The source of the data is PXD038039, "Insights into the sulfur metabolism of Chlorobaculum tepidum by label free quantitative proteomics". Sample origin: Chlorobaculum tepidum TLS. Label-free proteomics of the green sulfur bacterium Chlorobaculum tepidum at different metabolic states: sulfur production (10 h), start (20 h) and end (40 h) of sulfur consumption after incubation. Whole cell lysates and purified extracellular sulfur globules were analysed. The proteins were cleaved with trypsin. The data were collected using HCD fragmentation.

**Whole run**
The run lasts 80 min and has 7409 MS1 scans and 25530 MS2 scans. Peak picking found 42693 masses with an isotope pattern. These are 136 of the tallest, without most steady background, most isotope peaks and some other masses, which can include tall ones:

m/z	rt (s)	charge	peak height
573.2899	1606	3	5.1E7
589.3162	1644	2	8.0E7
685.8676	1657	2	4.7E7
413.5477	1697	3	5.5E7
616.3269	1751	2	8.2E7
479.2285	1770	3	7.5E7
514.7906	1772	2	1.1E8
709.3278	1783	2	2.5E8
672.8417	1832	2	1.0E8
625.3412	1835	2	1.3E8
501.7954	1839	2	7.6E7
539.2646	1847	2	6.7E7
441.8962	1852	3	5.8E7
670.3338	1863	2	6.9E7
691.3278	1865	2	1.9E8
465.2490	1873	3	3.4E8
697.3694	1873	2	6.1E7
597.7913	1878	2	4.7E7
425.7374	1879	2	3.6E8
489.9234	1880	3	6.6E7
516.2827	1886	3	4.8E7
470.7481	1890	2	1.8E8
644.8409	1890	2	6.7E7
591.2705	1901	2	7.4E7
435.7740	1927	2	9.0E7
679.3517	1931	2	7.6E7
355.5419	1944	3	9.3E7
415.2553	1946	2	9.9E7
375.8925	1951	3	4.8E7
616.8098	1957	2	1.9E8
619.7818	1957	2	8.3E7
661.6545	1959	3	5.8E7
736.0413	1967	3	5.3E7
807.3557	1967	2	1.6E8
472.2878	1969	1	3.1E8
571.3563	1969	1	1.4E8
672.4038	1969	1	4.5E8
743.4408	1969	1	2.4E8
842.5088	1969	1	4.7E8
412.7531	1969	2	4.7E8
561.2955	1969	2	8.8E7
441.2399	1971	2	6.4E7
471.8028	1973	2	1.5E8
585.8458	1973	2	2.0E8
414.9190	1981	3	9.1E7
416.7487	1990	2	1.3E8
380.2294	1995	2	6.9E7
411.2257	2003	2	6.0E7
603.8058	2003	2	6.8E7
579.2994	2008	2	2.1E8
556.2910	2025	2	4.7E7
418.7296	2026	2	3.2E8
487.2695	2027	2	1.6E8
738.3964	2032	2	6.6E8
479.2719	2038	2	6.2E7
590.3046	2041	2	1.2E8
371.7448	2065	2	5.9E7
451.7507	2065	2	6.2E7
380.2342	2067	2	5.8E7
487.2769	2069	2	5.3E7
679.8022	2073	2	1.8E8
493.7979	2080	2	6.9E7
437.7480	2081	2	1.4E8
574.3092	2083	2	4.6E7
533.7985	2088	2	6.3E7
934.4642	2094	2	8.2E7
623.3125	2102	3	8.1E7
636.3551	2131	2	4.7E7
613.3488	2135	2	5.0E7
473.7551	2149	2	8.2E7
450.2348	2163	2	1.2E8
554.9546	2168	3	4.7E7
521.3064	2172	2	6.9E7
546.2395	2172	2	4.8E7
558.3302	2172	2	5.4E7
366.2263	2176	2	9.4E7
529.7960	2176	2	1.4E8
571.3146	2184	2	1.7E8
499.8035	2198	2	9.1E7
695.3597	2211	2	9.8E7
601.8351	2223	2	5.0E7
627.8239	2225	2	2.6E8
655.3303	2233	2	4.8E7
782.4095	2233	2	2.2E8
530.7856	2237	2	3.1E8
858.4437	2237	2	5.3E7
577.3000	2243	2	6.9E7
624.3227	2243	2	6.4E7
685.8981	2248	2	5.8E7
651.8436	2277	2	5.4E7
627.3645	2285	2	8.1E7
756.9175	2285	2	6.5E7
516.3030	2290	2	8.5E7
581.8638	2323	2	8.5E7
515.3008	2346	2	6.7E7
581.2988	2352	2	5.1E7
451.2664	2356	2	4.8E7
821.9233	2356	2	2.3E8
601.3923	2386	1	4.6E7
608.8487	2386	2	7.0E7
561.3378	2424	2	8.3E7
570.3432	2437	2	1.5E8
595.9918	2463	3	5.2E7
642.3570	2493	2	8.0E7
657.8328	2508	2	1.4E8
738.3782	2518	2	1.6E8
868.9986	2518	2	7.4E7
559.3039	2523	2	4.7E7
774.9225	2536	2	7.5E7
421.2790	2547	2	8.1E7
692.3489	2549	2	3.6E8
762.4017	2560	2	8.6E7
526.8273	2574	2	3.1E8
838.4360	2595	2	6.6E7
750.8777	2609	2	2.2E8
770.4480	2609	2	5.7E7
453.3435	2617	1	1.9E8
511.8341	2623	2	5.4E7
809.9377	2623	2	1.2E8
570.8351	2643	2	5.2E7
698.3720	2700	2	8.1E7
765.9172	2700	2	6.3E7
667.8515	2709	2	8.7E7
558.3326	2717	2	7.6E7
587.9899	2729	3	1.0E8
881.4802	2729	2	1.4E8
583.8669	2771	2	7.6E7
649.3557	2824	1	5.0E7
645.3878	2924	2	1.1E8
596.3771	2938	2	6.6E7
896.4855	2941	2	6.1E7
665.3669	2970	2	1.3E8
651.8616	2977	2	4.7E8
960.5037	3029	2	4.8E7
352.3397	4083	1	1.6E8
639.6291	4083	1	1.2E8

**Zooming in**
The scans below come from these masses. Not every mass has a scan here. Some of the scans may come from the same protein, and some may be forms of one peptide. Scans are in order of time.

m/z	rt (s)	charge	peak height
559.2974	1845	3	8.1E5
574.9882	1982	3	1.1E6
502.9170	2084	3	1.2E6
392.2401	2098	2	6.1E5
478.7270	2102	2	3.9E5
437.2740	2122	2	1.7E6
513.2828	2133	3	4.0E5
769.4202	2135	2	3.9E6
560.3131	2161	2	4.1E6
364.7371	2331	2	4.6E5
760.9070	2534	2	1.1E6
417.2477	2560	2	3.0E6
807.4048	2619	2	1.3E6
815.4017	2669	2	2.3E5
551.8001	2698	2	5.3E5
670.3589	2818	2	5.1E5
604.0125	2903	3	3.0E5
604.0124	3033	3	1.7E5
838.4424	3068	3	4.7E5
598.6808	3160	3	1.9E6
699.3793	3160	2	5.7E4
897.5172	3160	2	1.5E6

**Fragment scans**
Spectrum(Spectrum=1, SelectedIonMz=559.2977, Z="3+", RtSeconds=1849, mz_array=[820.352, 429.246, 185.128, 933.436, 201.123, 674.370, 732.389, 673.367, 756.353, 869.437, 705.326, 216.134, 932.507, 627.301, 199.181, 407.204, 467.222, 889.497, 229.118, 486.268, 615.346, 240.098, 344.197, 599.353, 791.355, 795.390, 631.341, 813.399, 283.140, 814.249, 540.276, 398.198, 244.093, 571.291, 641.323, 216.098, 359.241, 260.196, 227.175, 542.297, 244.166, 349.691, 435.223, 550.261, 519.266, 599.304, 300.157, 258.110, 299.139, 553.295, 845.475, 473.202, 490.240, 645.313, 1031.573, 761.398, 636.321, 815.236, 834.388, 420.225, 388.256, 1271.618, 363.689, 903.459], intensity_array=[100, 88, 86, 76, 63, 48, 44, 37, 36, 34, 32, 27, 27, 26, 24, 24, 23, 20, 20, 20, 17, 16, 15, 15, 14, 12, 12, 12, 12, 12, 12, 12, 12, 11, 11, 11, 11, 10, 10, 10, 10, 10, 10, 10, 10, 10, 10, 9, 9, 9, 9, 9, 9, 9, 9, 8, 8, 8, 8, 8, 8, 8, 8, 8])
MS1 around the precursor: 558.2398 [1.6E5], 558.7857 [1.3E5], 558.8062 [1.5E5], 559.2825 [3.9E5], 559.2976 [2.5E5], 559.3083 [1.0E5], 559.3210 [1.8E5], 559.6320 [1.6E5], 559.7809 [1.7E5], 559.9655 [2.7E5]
Candidate peptides:
* EQLHHVSITNEQIK [high]
Ion assignments: y6+ at 732.389; y8+ at 932.507; b5-H2O+ at 627.301; b7-H2O++ at 407.204; b2-H2O+ at 240.098; y5+ at 631.341; b7-H2O+ at 813.399; b10-H2O++ at 571.291; y2+ at 260.196; b2+ at 258.110; precursor-H2O+++ at 553.295; y7+ at 845.475; b4-H2O+ at 490.240; b5+ at 645.313; y9+ at 1031.573; y3+ at 388.256; b6-H2O++ at 363.689
Probably co-isolated: ALLDM[Oxidation]EPGQK (2+), giving b2+ at 185.128; y4+ at 429.246; y6+ at 705.326; y7+ at 820.352; y8+ at 933.436

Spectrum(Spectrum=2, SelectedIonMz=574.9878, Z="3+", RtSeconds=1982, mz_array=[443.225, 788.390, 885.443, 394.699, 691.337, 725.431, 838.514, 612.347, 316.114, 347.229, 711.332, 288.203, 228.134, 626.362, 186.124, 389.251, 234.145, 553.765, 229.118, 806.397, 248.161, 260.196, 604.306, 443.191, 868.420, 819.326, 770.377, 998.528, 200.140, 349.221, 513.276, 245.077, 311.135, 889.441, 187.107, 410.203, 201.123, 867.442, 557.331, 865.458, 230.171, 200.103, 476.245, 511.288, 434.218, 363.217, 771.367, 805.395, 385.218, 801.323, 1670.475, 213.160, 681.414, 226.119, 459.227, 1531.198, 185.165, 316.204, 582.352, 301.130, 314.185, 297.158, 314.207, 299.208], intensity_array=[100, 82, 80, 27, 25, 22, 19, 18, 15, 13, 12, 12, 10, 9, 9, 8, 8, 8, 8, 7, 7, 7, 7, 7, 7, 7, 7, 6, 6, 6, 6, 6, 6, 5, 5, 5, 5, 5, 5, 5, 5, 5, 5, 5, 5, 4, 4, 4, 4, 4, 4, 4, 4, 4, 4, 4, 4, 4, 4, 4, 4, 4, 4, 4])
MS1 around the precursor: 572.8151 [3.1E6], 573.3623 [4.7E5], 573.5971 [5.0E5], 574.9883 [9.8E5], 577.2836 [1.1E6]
Candidate peptides:
* GKQAQVLLPPSQSVDR [high]
Ion assignments: y8++ at 443.225; y7+ at 788.390; y8+ at 885.443; y7++ at 394.699; y6+ at 691.337; b7+ at 725.431; b8+ at 838.514; b6+ at 612.347; internal QV at 228.134; b2+ at 186.124; y5+ at 604.306; y8-NH3+ at 868.420; y7-H2O+ at 770.377; y9+ at 998.528; internal QV-CO at 200.140; b5+ at 513.276; internal SV at 187.107; internal PPSQ at 410.203; internal QA at 200.103; y4+ at 476.245; y8-H2O++ at 434.218; b7++ at 363.217; y7-NH3+ at 771.367; b4+ at 385.218; internal VL at 213.160; internal VL-CO at 185.165; b3+ at 314.185; b3-NH3+ at 297.158

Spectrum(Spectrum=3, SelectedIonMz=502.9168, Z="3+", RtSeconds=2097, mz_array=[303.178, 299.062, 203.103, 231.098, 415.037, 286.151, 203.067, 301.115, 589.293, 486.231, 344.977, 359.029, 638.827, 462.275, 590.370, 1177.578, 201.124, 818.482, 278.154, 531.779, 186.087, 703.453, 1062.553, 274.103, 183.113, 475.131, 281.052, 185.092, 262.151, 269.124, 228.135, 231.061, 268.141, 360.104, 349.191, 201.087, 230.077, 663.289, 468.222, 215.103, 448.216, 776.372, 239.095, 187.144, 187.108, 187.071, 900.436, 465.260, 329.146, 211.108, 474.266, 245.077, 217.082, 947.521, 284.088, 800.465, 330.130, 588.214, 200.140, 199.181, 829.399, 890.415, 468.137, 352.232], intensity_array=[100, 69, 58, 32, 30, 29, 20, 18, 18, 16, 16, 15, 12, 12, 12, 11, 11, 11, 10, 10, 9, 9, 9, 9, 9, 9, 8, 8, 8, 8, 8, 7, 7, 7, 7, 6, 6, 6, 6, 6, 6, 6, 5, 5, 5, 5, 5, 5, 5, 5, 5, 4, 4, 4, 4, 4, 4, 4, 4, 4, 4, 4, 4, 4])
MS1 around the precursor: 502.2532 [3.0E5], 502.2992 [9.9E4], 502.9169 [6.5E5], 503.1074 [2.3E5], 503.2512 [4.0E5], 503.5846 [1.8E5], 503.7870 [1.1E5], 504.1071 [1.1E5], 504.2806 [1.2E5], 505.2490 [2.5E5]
Candidate peptides:
* TEVDDEDLKLAMK [high]
Ion assignments: a2+ at 203.103; b2+ at 231.098; y10++ at 589.293; y11++ at 638.827; y4+ at 462.275; y5+ at 590.370; y10+ at 1177.578; y7+ at 818.482; y2+ at 278.154; y9++ at 531.779; y6+ at 703.453; y9+ at 1062.553; internal DDED at 475.131; internal DDE at 360.104; y3+ at 349.191; y8-H2O++ at 465.260; y8++ at 474.266; y8+ at 947.521; y7-H2O+ at 800.465; internal VDD at 330.130; y6++ at 352.232

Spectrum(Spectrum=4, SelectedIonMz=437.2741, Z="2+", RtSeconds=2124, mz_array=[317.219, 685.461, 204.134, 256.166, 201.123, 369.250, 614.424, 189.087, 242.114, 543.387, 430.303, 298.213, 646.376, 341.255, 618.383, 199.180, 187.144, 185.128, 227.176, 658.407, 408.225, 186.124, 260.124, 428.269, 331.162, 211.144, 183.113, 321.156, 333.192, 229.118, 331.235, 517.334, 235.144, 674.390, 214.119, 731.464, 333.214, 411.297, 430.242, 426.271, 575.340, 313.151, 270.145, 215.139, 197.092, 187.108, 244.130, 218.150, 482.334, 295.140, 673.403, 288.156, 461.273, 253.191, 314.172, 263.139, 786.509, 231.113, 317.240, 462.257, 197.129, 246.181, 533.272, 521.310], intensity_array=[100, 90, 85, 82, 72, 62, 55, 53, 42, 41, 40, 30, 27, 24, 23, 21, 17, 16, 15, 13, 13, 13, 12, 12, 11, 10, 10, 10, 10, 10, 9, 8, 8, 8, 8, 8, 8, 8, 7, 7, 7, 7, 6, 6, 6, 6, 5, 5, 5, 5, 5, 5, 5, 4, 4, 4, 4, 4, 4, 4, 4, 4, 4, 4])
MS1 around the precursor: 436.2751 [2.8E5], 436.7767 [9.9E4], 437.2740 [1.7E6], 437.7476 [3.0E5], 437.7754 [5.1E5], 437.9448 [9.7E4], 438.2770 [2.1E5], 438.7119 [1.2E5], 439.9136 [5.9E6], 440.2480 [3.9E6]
Candidate peptides:
* STAALIIGK [high]
Ion assignments: y3+ at 317.219; y7+ at 685.461; y2+ at 204.134; internal AAL at 256.166; internal AALI at 369.250; y6+ at 614.424; b2+ at 189.087; b3-H2O+ at 242.114; y5+ at 543.387; y4+ at 430.303; internal ALI at 298.213; internal LI-CO at 199.180; internal AL at 185.128; internal LI at 227.176; y2-H2O+ at 186.124; b3+ at 260.124; precursor-H2O++ at 428.269; b4+ at 331.162; internal ALII at 411.297; b4-H2O+ at 313.151; y2-NH3+ at 187.108; internal TAA at 244.130; y8+ at 786.509

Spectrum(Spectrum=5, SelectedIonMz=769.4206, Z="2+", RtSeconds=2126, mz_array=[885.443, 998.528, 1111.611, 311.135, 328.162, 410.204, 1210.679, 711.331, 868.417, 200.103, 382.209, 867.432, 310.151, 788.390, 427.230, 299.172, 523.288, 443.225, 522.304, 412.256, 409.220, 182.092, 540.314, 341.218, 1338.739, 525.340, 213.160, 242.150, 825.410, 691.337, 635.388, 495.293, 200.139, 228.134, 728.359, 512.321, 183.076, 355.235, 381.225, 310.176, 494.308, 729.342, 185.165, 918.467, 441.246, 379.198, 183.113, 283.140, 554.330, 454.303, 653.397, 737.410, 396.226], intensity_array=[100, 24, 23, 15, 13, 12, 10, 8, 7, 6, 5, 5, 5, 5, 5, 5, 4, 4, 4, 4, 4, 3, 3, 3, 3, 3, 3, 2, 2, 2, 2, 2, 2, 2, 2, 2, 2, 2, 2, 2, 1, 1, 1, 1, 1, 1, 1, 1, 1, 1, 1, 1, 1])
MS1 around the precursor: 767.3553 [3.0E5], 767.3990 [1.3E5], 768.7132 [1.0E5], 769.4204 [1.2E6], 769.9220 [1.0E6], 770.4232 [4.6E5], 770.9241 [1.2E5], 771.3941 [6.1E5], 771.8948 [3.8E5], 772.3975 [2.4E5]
Against scan 2, this peptide measures about 185.11 Da lighter. Shared peaks include that scan's y6+, y7+, y8+, y8++ and y9+. Moved by the same mass: scan 2's b4+ to 200.103 (b2+ here), b5+ to 328.162 (b3+ here), b6+ to 427.230 (b4+ here), b7+ to 540.314 (b5+ here), b8+ to 653.397 (b6+ here).
Candidate peptides:
* QAQVLLPPSQSVDR [high]
Ion assignments: y8+ at 885.443; y9+ at 998.528; y10+ at 1111.611; b3-NH3+ at 311.135; b3+ at 328.162; b4-NH3+ at 410.204; y11+ at 1210.679; y8-NH3+ at 868.417; b2+ at 200.103; y8-H2O+ at 867.432; b3-H2O+ at 310.151; y7+ at 788.390; b4+ at 427.230; internal AQV at 299.172; b5-NH3+ at 523.288; y8++ at 443.225; b5-H2O+ at 522.304; internal AQVL at 412.256; b4-H2O+ at 409.220; b2-H2O+ at 182.092; b5+ at 540.314; internal QVL at 341.218; y12+ at 1338.739; internal VL at 213.160; y6+ at 691.337; b6-H2O+ at 635.388; internal QV-CO at 200.139; internal QV at 228.134; a5+ at 512.321; b2-NH3+ at 183.076; internal VL-CO at 185.165; internal QVLL at 454.303; b6+ at 653.397

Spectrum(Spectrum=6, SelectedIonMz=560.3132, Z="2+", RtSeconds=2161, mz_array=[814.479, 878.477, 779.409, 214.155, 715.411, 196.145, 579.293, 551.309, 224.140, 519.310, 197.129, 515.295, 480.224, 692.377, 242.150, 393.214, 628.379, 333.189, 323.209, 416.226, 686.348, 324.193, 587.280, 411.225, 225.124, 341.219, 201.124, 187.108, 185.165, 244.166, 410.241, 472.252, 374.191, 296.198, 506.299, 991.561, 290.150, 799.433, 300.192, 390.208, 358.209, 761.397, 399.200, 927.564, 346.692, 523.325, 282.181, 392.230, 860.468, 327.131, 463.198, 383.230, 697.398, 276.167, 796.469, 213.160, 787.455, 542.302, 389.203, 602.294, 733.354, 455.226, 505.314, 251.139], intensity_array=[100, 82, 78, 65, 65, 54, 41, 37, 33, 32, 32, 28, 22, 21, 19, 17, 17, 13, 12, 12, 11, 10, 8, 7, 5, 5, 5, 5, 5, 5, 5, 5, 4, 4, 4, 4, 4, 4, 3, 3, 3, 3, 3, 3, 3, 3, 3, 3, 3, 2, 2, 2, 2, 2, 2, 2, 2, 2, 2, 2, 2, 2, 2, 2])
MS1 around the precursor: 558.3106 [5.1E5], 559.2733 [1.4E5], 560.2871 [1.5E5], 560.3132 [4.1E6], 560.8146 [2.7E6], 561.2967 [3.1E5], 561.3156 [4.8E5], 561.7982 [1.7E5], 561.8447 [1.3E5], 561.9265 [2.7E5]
Candidate peptides:
* QIVSLVM[Oxidation]GTR [high]
Ion assignments: y8-CH4SO+ at 814.479; y8+ at 878.477; y7+ at 779.409; a2+ at 214.155; y7-CH4SO+ at 715.411; y5+ at 579.293; precursor-H2O++ at 551.309; b2-H2O+ at 224.140; y5-CH4SO+ at 515.295; y4+ at 480.224; y6+ at 692.377; b2+ at 242.150; y6-CH4SO+ at 628.379; y3+ at 333.189; b3-H2O+ at 323.209; y4-CH4SO+ at 416.226; b3-NH3+ at 324.193; b4-NH3+ at 411.225; b2-NH3+ at 225.124; b3+ at 341.219; internal SL at 201.124; internal VS at 187.108; internal IV-CO at 185.165; b4-H2O+ at 410.241; y9+ at 991.561; y5++ at 290.150; internal IVS at 300.192; y7++ at 390.208; y7-CH4SO++ at 358.209; y7-H2O+ at 761.397; y9-CH4SO+ at 927.564; y6++ at 346.692; b5-H2O+ at 523.325; internal IVS-H2O at 282.181; y8-H2O+ at 860.468; y4-NH3+ at 463.198; y2+ at 276.167; internal IV at 213.160

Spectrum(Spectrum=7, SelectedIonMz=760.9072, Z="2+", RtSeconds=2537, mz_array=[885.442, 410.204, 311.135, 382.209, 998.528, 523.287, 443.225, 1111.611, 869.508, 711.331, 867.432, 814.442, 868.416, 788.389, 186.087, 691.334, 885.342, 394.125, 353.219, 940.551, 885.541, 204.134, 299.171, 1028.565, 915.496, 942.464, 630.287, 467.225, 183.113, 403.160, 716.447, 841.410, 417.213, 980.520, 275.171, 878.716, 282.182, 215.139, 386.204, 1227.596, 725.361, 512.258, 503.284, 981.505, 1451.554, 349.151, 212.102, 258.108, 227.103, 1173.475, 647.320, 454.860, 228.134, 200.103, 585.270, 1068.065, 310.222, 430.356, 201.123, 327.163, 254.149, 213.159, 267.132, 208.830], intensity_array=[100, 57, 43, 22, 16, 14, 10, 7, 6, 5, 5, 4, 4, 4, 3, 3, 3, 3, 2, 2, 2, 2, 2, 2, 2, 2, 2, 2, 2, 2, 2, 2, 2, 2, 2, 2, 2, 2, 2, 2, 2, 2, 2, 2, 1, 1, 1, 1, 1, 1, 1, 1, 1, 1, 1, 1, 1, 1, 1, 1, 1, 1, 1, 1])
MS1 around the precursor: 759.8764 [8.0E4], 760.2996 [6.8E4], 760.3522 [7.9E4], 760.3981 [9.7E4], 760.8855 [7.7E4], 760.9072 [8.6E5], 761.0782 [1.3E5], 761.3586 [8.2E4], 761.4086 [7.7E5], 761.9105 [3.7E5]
Compared with scan 5, this peptide measures about 17.03 Da lighter. The peaks in common include that scan's y6+, y7+, y8+, y8++, y9+ and y10+. Shifted by that mass: that scan's b3+ to 311.135, b4+ to 410.204, b5+ to 523.287.
Candidate peptides:
* [Gln->pyro-Glu]-QAQVLLPPSQSVDR [fairly high]
Ion assignments: y8+ at 885.442; b4+ at 410.204; b3+ at 311.135; a4+ at 382.209; y9+ at 998.528; b5+ at 523.287; y8++ at 443.225; y10+ at 1111.611; y8-H2O+ at 867.432; y8-NH3+ at 868.416; y7+ at 788.389; y6+ at 691.334; internal AQV at 299.171; y9-H2O+ at 980.520; y9-NH3+ at 981.505; internal QV at 228.134; internal AQ at 200.103; internal VL at 213.159

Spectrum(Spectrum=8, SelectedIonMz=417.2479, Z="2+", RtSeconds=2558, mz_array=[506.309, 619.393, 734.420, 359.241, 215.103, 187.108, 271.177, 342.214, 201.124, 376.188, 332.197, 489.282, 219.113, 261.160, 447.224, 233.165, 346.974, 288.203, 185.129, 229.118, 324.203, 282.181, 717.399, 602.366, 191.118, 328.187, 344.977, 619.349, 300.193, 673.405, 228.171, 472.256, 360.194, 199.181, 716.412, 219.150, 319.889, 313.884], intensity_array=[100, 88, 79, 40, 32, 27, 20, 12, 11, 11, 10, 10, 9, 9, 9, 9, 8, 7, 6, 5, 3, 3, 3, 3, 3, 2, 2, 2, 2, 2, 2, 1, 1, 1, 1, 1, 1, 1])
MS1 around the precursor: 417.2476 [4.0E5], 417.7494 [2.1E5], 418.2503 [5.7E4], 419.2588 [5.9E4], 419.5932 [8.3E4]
Candidate peptides:
* VDIFAIR [high]
Ion assignments: y4+ at 506.309; y5+ at 619.393; y6+ at 734.420; y3+ at 359.241; b2+ at 215.103; a2+ at 187.108; y2-NH3+ at 271.177; y3-NH3+ at 342.214; internal DI-CO at 201.124; internal DIF at 376.188; internal IFA at 332.197; y4-NH3+ at 489.282; internal FA at 219.113; internal IF at 261.160; internal DIFA at 447.224; internal IF-CO at 233.165; y2+ at 288.203; internal AI at 185.129; internal DI at 229.118; y6-NH3+ at 717.399; y5-NH3+ at 602.366; internal FA-CO at 191.118; b3+ at 328.187; a3+ at 300.193; y6-H2O+ at 716.412

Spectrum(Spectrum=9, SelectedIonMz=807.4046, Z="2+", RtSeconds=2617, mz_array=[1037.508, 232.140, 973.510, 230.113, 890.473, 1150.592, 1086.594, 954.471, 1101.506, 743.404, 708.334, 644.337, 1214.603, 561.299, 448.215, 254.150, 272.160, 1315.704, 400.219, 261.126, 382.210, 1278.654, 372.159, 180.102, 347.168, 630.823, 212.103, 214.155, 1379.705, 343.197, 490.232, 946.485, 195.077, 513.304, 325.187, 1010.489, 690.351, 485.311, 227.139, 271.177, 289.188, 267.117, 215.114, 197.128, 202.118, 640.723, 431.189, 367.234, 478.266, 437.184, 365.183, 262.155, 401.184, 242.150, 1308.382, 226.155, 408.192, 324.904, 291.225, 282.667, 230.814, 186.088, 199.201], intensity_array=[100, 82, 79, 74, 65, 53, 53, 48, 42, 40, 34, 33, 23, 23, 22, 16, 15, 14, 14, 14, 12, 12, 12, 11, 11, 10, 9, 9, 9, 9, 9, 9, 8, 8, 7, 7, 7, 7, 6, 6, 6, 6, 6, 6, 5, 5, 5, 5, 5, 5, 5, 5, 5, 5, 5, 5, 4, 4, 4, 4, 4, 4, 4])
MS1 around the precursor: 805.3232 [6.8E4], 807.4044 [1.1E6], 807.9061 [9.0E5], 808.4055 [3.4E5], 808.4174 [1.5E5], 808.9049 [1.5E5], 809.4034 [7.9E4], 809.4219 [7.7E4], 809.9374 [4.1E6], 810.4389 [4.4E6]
Candidate peptides:
* GITQIM[Oxidation]FVM[Oxidation]ITDGR [high]
Ion assignments: y9-CH4SO+ at 1037.508; y2+ at 232.140; y8-CH4SO+ at 890.473; y10-CH4SO+ at 1150.592; y8+ at 954.471; y9+ at 1101.506; y7-CH4SO+ at 743.404; y6+ at 708.334; y6-CH4SO+ at 644.337; y5+ at 561.299; y4+ at 448.215; b3-H2O+ at 254.150; b3+ at 272.160; b4+ at 400.219; b4-H2O+ at 382.210; y11-CH4SO+ at 1278.654; y3+ at 347.168; y12-CH4SO+ at 1379.705; internal ITQ at 343.197; internal TQIM[Oxidation] at 490.232; b5+ at 513.304; internal ITQ-H2O at 325.187; a5+ at 485.311; y2-NH3+ at 215.114; y4-NH3+ at 431.189; internal IM[Oxidation]F at 408.192

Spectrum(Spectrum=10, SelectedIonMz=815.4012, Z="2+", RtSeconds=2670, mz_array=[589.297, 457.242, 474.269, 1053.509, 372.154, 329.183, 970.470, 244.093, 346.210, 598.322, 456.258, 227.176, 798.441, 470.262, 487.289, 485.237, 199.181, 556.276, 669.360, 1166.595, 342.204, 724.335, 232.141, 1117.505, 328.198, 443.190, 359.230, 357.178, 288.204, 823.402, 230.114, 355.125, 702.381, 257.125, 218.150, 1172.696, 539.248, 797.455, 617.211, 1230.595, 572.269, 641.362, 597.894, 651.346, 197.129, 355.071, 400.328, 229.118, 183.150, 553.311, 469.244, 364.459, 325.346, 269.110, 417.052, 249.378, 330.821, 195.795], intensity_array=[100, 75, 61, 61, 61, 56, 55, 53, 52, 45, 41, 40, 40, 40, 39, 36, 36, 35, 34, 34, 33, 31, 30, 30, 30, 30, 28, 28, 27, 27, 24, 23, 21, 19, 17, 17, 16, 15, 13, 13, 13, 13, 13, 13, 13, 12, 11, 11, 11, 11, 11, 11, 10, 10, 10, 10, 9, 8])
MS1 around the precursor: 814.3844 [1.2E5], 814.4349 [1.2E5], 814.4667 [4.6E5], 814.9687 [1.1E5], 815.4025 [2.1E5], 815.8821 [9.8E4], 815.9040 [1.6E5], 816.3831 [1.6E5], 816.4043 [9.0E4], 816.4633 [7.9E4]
Candidate peptides:
* GITQIM[Oxidation]FVM[Dioxidation]ITDGR [low]
Ion assignments: y9-CH4SO+ at 1053.509; y8+ at 970.470; y10-CH4SO+ at 1166.595; y6+ at 724.335; y2+ at 232.141; y9+ at 1117.505; y7+ at 823.402; y10+ at 1230.595

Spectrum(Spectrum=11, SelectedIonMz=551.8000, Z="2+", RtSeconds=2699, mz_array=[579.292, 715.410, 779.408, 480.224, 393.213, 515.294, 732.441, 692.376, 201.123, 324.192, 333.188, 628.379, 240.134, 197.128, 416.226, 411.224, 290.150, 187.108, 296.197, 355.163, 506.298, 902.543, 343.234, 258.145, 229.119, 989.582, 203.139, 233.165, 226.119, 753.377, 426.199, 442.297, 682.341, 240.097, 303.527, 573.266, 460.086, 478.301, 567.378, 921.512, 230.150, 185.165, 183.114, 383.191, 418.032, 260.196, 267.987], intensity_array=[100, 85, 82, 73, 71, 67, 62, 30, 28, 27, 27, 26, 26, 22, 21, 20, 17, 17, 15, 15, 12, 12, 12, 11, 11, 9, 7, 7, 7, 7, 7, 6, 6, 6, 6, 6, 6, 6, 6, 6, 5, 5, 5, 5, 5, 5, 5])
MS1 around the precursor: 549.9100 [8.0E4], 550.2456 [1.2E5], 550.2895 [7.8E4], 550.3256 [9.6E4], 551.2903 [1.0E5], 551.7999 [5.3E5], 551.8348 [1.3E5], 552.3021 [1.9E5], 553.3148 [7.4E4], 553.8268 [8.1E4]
Against scan 6, this peptide measures about 17.03 Da lighter. Shared peaks include scan 6's y3+, y4+, y5+, y5++, y6+ and y7+. Moved by the same mass: that scan's b3+ to 324.192.
Candidate peptides:
* [Gln->pyro-Glu]-QIVSLVM[Oxidation]GTR [high]
Ion assignments: y5+ at 579.292; y7-CH4SO+ at 715.410; y7+ at 779.408; y4+ at 480.224; b4-H2O+ at 393.213; y5-CH4SO+ at 515.294; y6+ at 692.376; b3+ at 324.192; y3+ at 333.188; y6-CH4SO+ at 628.379; a2+ at 197.128; y4-CH4SO+ at 416.226; b4+ at 411.224; y5++ at 290.150; internal VS at 187.108; a3+ at 296.197; b5-H2O+ at 506.298
Probably co-isolated: ISGIPAYLLR (2+), giving b2+ at 201.123; b3+ at 258.145; y6+ at 732.441; y8+ at 902.543; y9+ at 989.582

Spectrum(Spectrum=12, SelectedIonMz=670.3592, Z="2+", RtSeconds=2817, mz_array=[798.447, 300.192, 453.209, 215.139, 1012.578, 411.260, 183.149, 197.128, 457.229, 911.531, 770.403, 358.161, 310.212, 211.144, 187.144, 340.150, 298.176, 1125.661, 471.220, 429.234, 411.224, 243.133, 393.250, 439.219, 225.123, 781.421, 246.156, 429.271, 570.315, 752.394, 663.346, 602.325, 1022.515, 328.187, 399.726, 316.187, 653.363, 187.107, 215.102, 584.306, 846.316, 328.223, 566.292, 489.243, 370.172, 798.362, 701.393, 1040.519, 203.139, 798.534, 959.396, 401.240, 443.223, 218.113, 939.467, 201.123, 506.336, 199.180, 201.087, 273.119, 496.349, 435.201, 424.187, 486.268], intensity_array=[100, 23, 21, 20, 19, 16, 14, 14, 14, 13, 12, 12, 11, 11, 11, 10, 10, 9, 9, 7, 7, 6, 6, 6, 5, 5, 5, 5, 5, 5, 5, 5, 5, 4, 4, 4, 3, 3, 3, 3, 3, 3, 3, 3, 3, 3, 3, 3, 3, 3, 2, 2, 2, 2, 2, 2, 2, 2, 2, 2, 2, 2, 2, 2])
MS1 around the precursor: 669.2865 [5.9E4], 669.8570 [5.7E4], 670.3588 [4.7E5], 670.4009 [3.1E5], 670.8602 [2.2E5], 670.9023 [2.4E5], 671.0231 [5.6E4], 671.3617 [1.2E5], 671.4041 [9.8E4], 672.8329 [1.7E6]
Candidate peptides:
* ELDVLPTGGGTPLA [high]
Ion assignments: y3+ at 300.192; a2+ at 215.139; internal VLPT at 411.260; b4+ at 457.229; y9+ at 770.403; b3+ at 358.161; internal VLP at 310.212; b3-H2O+ at 340.150; internal PTGGGT at 471.220; a4+ at 429.234; b2+ at 243.133; b4-H2O+ at 439.219; b2-H2O+ at 225.123; b5+ at 570.315; y9-H2O+ at 752.394; b11-H2O+ at 1022.515; internal LDV at 328.187; internal PTGGG at 370.172; b11+ at 1040.519; y2+ at 203.139; y4+ at 401.240; b10+ at 939.467; internal TGGG at 273.119

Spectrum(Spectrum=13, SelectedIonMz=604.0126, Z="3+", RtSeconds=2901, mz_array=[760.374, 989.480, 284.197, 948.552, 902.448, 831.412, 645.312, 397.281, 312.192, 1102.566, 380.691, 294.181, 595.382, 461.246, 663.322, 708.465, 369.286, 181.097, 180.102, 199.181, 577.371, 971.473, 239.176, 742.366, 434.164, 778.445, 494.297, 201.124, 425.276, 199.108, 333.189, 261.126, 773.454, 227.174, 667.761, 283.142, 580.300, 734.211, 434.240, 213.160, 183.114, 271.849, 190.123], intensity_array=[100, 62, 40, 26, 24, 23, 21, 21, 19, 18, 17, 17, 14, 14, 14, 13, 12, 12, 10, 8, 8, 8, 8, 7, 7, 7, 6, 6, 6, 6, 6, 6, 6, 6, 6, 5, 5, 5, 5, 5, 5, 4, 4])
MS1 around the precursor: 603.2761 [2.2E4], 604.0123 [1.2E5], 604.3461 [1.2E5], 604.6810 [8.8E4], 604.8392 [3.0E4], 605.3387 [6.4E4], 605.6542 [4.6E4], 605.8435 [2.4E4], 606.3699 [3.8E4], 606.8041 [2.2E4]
Candidate peptides:
* VALIPTLISAAPW[Oxidation]QASR [medium]
Ion assignments: y6+ at 760.374; y9+ at 989.480; b3+ at 284.197; y8+ at 902.448; y7+ at 831.412; y5-H2O+ at 645.312; b4+ at 397.281; internal IPT at 312.192; y10+ at 1102.566; y6++ at 380.691; internal IPT-H2O at 294.181; b6+ at 595.382; y4+ at 461.246; y5+ at 663.322; b7+ at 708.465; a4+ at 369.286; internal PT-H2O at 181.097; internal LI-CO at 199.181; b6-H2O+ at 577.371; y9-H2O+ at 971.473; y6-H2O+ at 742.366; internal IS at 201.124; internal LIPT at 425.276; internal PT at 199.108; y3+ at 333.189; internal LI at 227.174; internal IS-H2O at 183.114

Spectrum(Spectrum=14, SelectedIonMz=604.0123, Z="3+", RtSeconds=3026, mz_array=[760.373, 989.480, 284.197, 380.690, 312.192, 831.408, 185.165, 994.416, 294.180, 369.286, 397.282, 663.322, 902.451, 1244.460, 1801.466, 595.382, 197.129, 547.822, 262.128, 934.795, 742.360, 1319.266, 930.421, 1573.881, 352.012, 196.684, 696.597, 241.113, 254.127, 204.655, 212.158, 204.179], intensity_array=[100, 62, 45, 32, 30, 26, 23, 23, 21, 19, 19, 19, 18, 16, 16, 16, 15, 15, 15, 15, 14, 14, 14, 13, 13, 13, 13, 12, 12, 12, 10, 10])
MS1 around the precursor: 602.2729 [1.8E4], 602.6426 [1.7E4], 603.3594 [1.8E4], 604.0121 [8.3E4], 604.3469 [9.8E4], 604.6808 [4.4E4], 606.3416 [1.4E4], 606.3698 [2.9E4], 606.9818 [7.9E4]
Candidate peptides:
* VALIPTLISAAPW[Oxidation]QASR [medium]
Ion assignments: y6+ at 760.373; y9+ at 989.480; b3+ at 284.197; y6++ at 380.690; internal IPT at 312.192; y7+ at 831.408; internal IPT-H2O at 294.180; a4+ at 369.286; b4+ at 397.282; y5+ at 663.322; y8+ at 902.451; b6+ at 595.382; y6-H2O+ at 742.360

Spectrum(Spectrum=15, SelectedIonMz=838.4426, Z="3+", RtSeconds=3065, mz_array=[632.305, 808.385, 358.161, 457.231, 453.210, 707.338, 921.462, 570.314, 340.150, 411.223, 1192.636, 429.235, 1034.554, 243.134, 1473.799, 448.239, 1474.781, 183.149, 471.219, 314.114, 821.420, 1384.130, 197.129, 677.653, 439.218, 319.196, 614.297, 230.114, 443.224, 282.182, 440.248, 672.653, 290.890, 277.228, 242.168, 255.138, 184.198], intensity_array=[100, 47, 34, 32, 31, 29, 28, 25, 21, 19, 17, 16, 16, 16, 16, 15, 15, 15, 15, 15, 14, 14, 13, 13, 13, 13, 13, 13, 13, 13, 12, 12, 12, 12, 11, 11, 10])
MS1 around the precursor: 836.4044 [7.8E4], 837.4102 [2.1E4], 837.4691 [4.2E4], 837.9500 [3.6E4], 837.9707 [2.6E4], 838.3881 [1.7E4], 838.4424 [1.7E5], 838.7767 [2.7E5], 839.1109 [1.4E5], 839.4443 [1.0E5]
Relative to scan 12, the neutral mass is about 1173.60 Da heavier. The peaks in common include that scan's b2+, b3+, b4+ and b5+. Shifted by that mass: scan 12's y3+ to 1473.799 (y14+ here).
Candidate peptides:
* ELDVLPTGGGTPLASALLTGW[Oxidation]ETAK [medium]
Ion assignments: y5-H2O+ at 632.305; y7+ at 808.385; b3+ at 358.161; b4+ at 457.231; y6+ at 707.338; y8+ at 921.462; b5+ at 570.314; b3-H2O+ at 340.150; a4+ at 429.235; y9+ at 1034.554; b2+ at 243.134; y14+ at 1473.799; y4+ at 448.239; internal PTGGGT at 471.219; b4-H2O+ at 439.218; y3+ at 319.196; internal ASA at 230.114; internal PLA at 282.182; internal PLASA at 440.248

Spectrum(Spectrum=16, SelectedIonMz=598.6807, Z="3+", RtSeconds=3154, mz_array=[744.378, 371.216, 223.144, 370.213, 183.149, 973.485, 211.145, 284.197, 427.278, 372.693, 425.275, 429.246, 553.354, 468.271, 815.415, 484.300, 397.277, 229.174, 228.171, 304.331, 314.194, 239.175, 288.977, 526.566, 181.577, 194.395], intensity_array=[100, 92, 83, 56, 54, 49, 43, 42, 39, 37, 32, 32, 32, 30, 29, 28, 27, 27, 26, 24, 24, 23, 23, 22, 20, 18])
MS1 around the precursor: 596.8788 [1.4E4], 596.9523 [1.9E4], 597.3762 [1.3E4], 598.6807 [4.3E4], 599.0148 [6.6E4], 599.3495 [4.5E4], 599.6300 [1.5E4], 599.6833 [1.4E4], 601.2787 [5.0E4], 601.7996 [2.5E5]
Candidate peptides:
* VALIPTLISAAPWQASR [fairly high]
Ion assignments: y6+ at 744.378; y9+ at 973.485; b3+ at 284.197; y6++ at 372.693; internal LIPT at 425.275; y7+ at 815.415; b4+ at 397.277

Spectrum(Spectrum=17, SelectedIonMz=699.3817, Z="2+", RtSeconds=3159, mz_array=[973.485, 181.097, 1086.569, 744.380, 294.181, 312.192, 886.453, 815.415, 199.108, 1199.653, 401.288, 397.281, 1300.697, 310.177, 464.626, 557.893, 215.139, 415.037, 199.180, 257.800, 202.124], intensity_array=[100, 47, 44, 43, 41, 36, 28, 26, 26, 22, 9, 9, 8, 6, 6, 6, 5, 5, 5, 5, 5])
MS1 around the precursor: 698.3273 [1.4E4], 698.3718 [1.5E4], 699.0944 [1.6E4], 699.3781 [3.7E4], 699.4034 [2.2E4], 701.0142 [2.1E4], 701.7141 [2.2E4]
Compared with scan 16, the neutral mass is about 396.27 Da lighter. The two peak together, so the shorter may have broken off the longer in the ion source. The peaks in common include scan 16's y6+, y7+ and y9+.
Candidate peptides:
* PTLISAAPWQASR [high]
Ion assignments: y9+ at 973.485; b2-H2O+ at 181.097; y10+ at 1086.569; y6+ at 744.380; b3-H2O+ at 294.181; b3+ at 312.192; y8+ at 886.453; y7+ at 815.415; b2+ at 199.108; y11+ at 1199.653; y12+ at 1300.697; internal TL at 215.139

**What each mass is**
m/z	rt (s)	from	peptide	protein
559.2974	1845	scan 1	EQLHHVSITNEQIK	bchD
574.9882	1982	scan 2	GKQAQVLLPPSQSVDR	bchD
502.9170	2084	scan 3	TEVDDEDLKLAMK	bchD
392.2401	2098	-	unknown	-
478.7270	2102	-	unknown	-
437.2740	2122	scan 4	STAALIIGK	bchD
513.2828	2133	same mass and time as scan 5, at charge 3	QAQVLLPPSQSVDR	bchD
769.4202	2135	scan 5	QAQVLLPPSQSVDR	bchD
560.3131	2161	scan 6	QIVSLVM[Oxidation]GTR	bchD
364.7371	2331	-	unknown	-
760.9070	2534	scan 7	[Gln->pyro-Glu]-QAQVLLPPSQSVDR	bchD
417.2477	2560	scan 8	VDIFAIR	bchD
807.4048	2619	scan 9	GITQIM[Oxidation]FVM[Oxidation]ITDGR	bchD
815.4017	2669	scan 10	GITQIM[Oxidation]FVM[Dioxidation]ITDGR (only a guess)	bchD, if the peptide is right
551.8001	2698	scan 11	[Gln->pyro-Glu]-QIVSLVM[Oxidation]GTR	bchD
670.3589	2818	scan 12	ELDVLPTGGGTPLA	bchD
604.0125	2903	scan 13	VALIPTLISAAPW[Oxidation]QASR (uncertain)	bchD, if the peptide is right
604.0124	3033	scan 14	VALIPTLISAAPW[Oxidation]QASR (uncertain)	bchD, if the peptide is right
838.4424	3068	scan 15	ELDVLPTGGGTPLASALLTGW[Oxidation]ETAK (uncertain)	bchD, if the peptide is right
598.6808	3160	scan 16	VALIPTLISAAPWQASR	bchD
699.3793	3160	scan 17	PTLISAAPWQASR	bchD
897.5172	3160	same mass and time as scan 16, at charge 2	VALIPTLISAAPWQASR	bchD

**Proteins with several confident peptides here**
- Scans 1, 2, 3, 4, 5, 6, 7, 8, 9, 11, 12, 16 and 17: 11 peptides of Magnesium-chelatase 67 kDa subunit (bchD, Q93SW0). These scans cover residues 176-185, 206-219, 235-241, 253-265, 382-398, 409-417, 476-491, 495-508 and 525-538 of its 620 residues. Scans 10, 13, 14 and 15 may belong here too.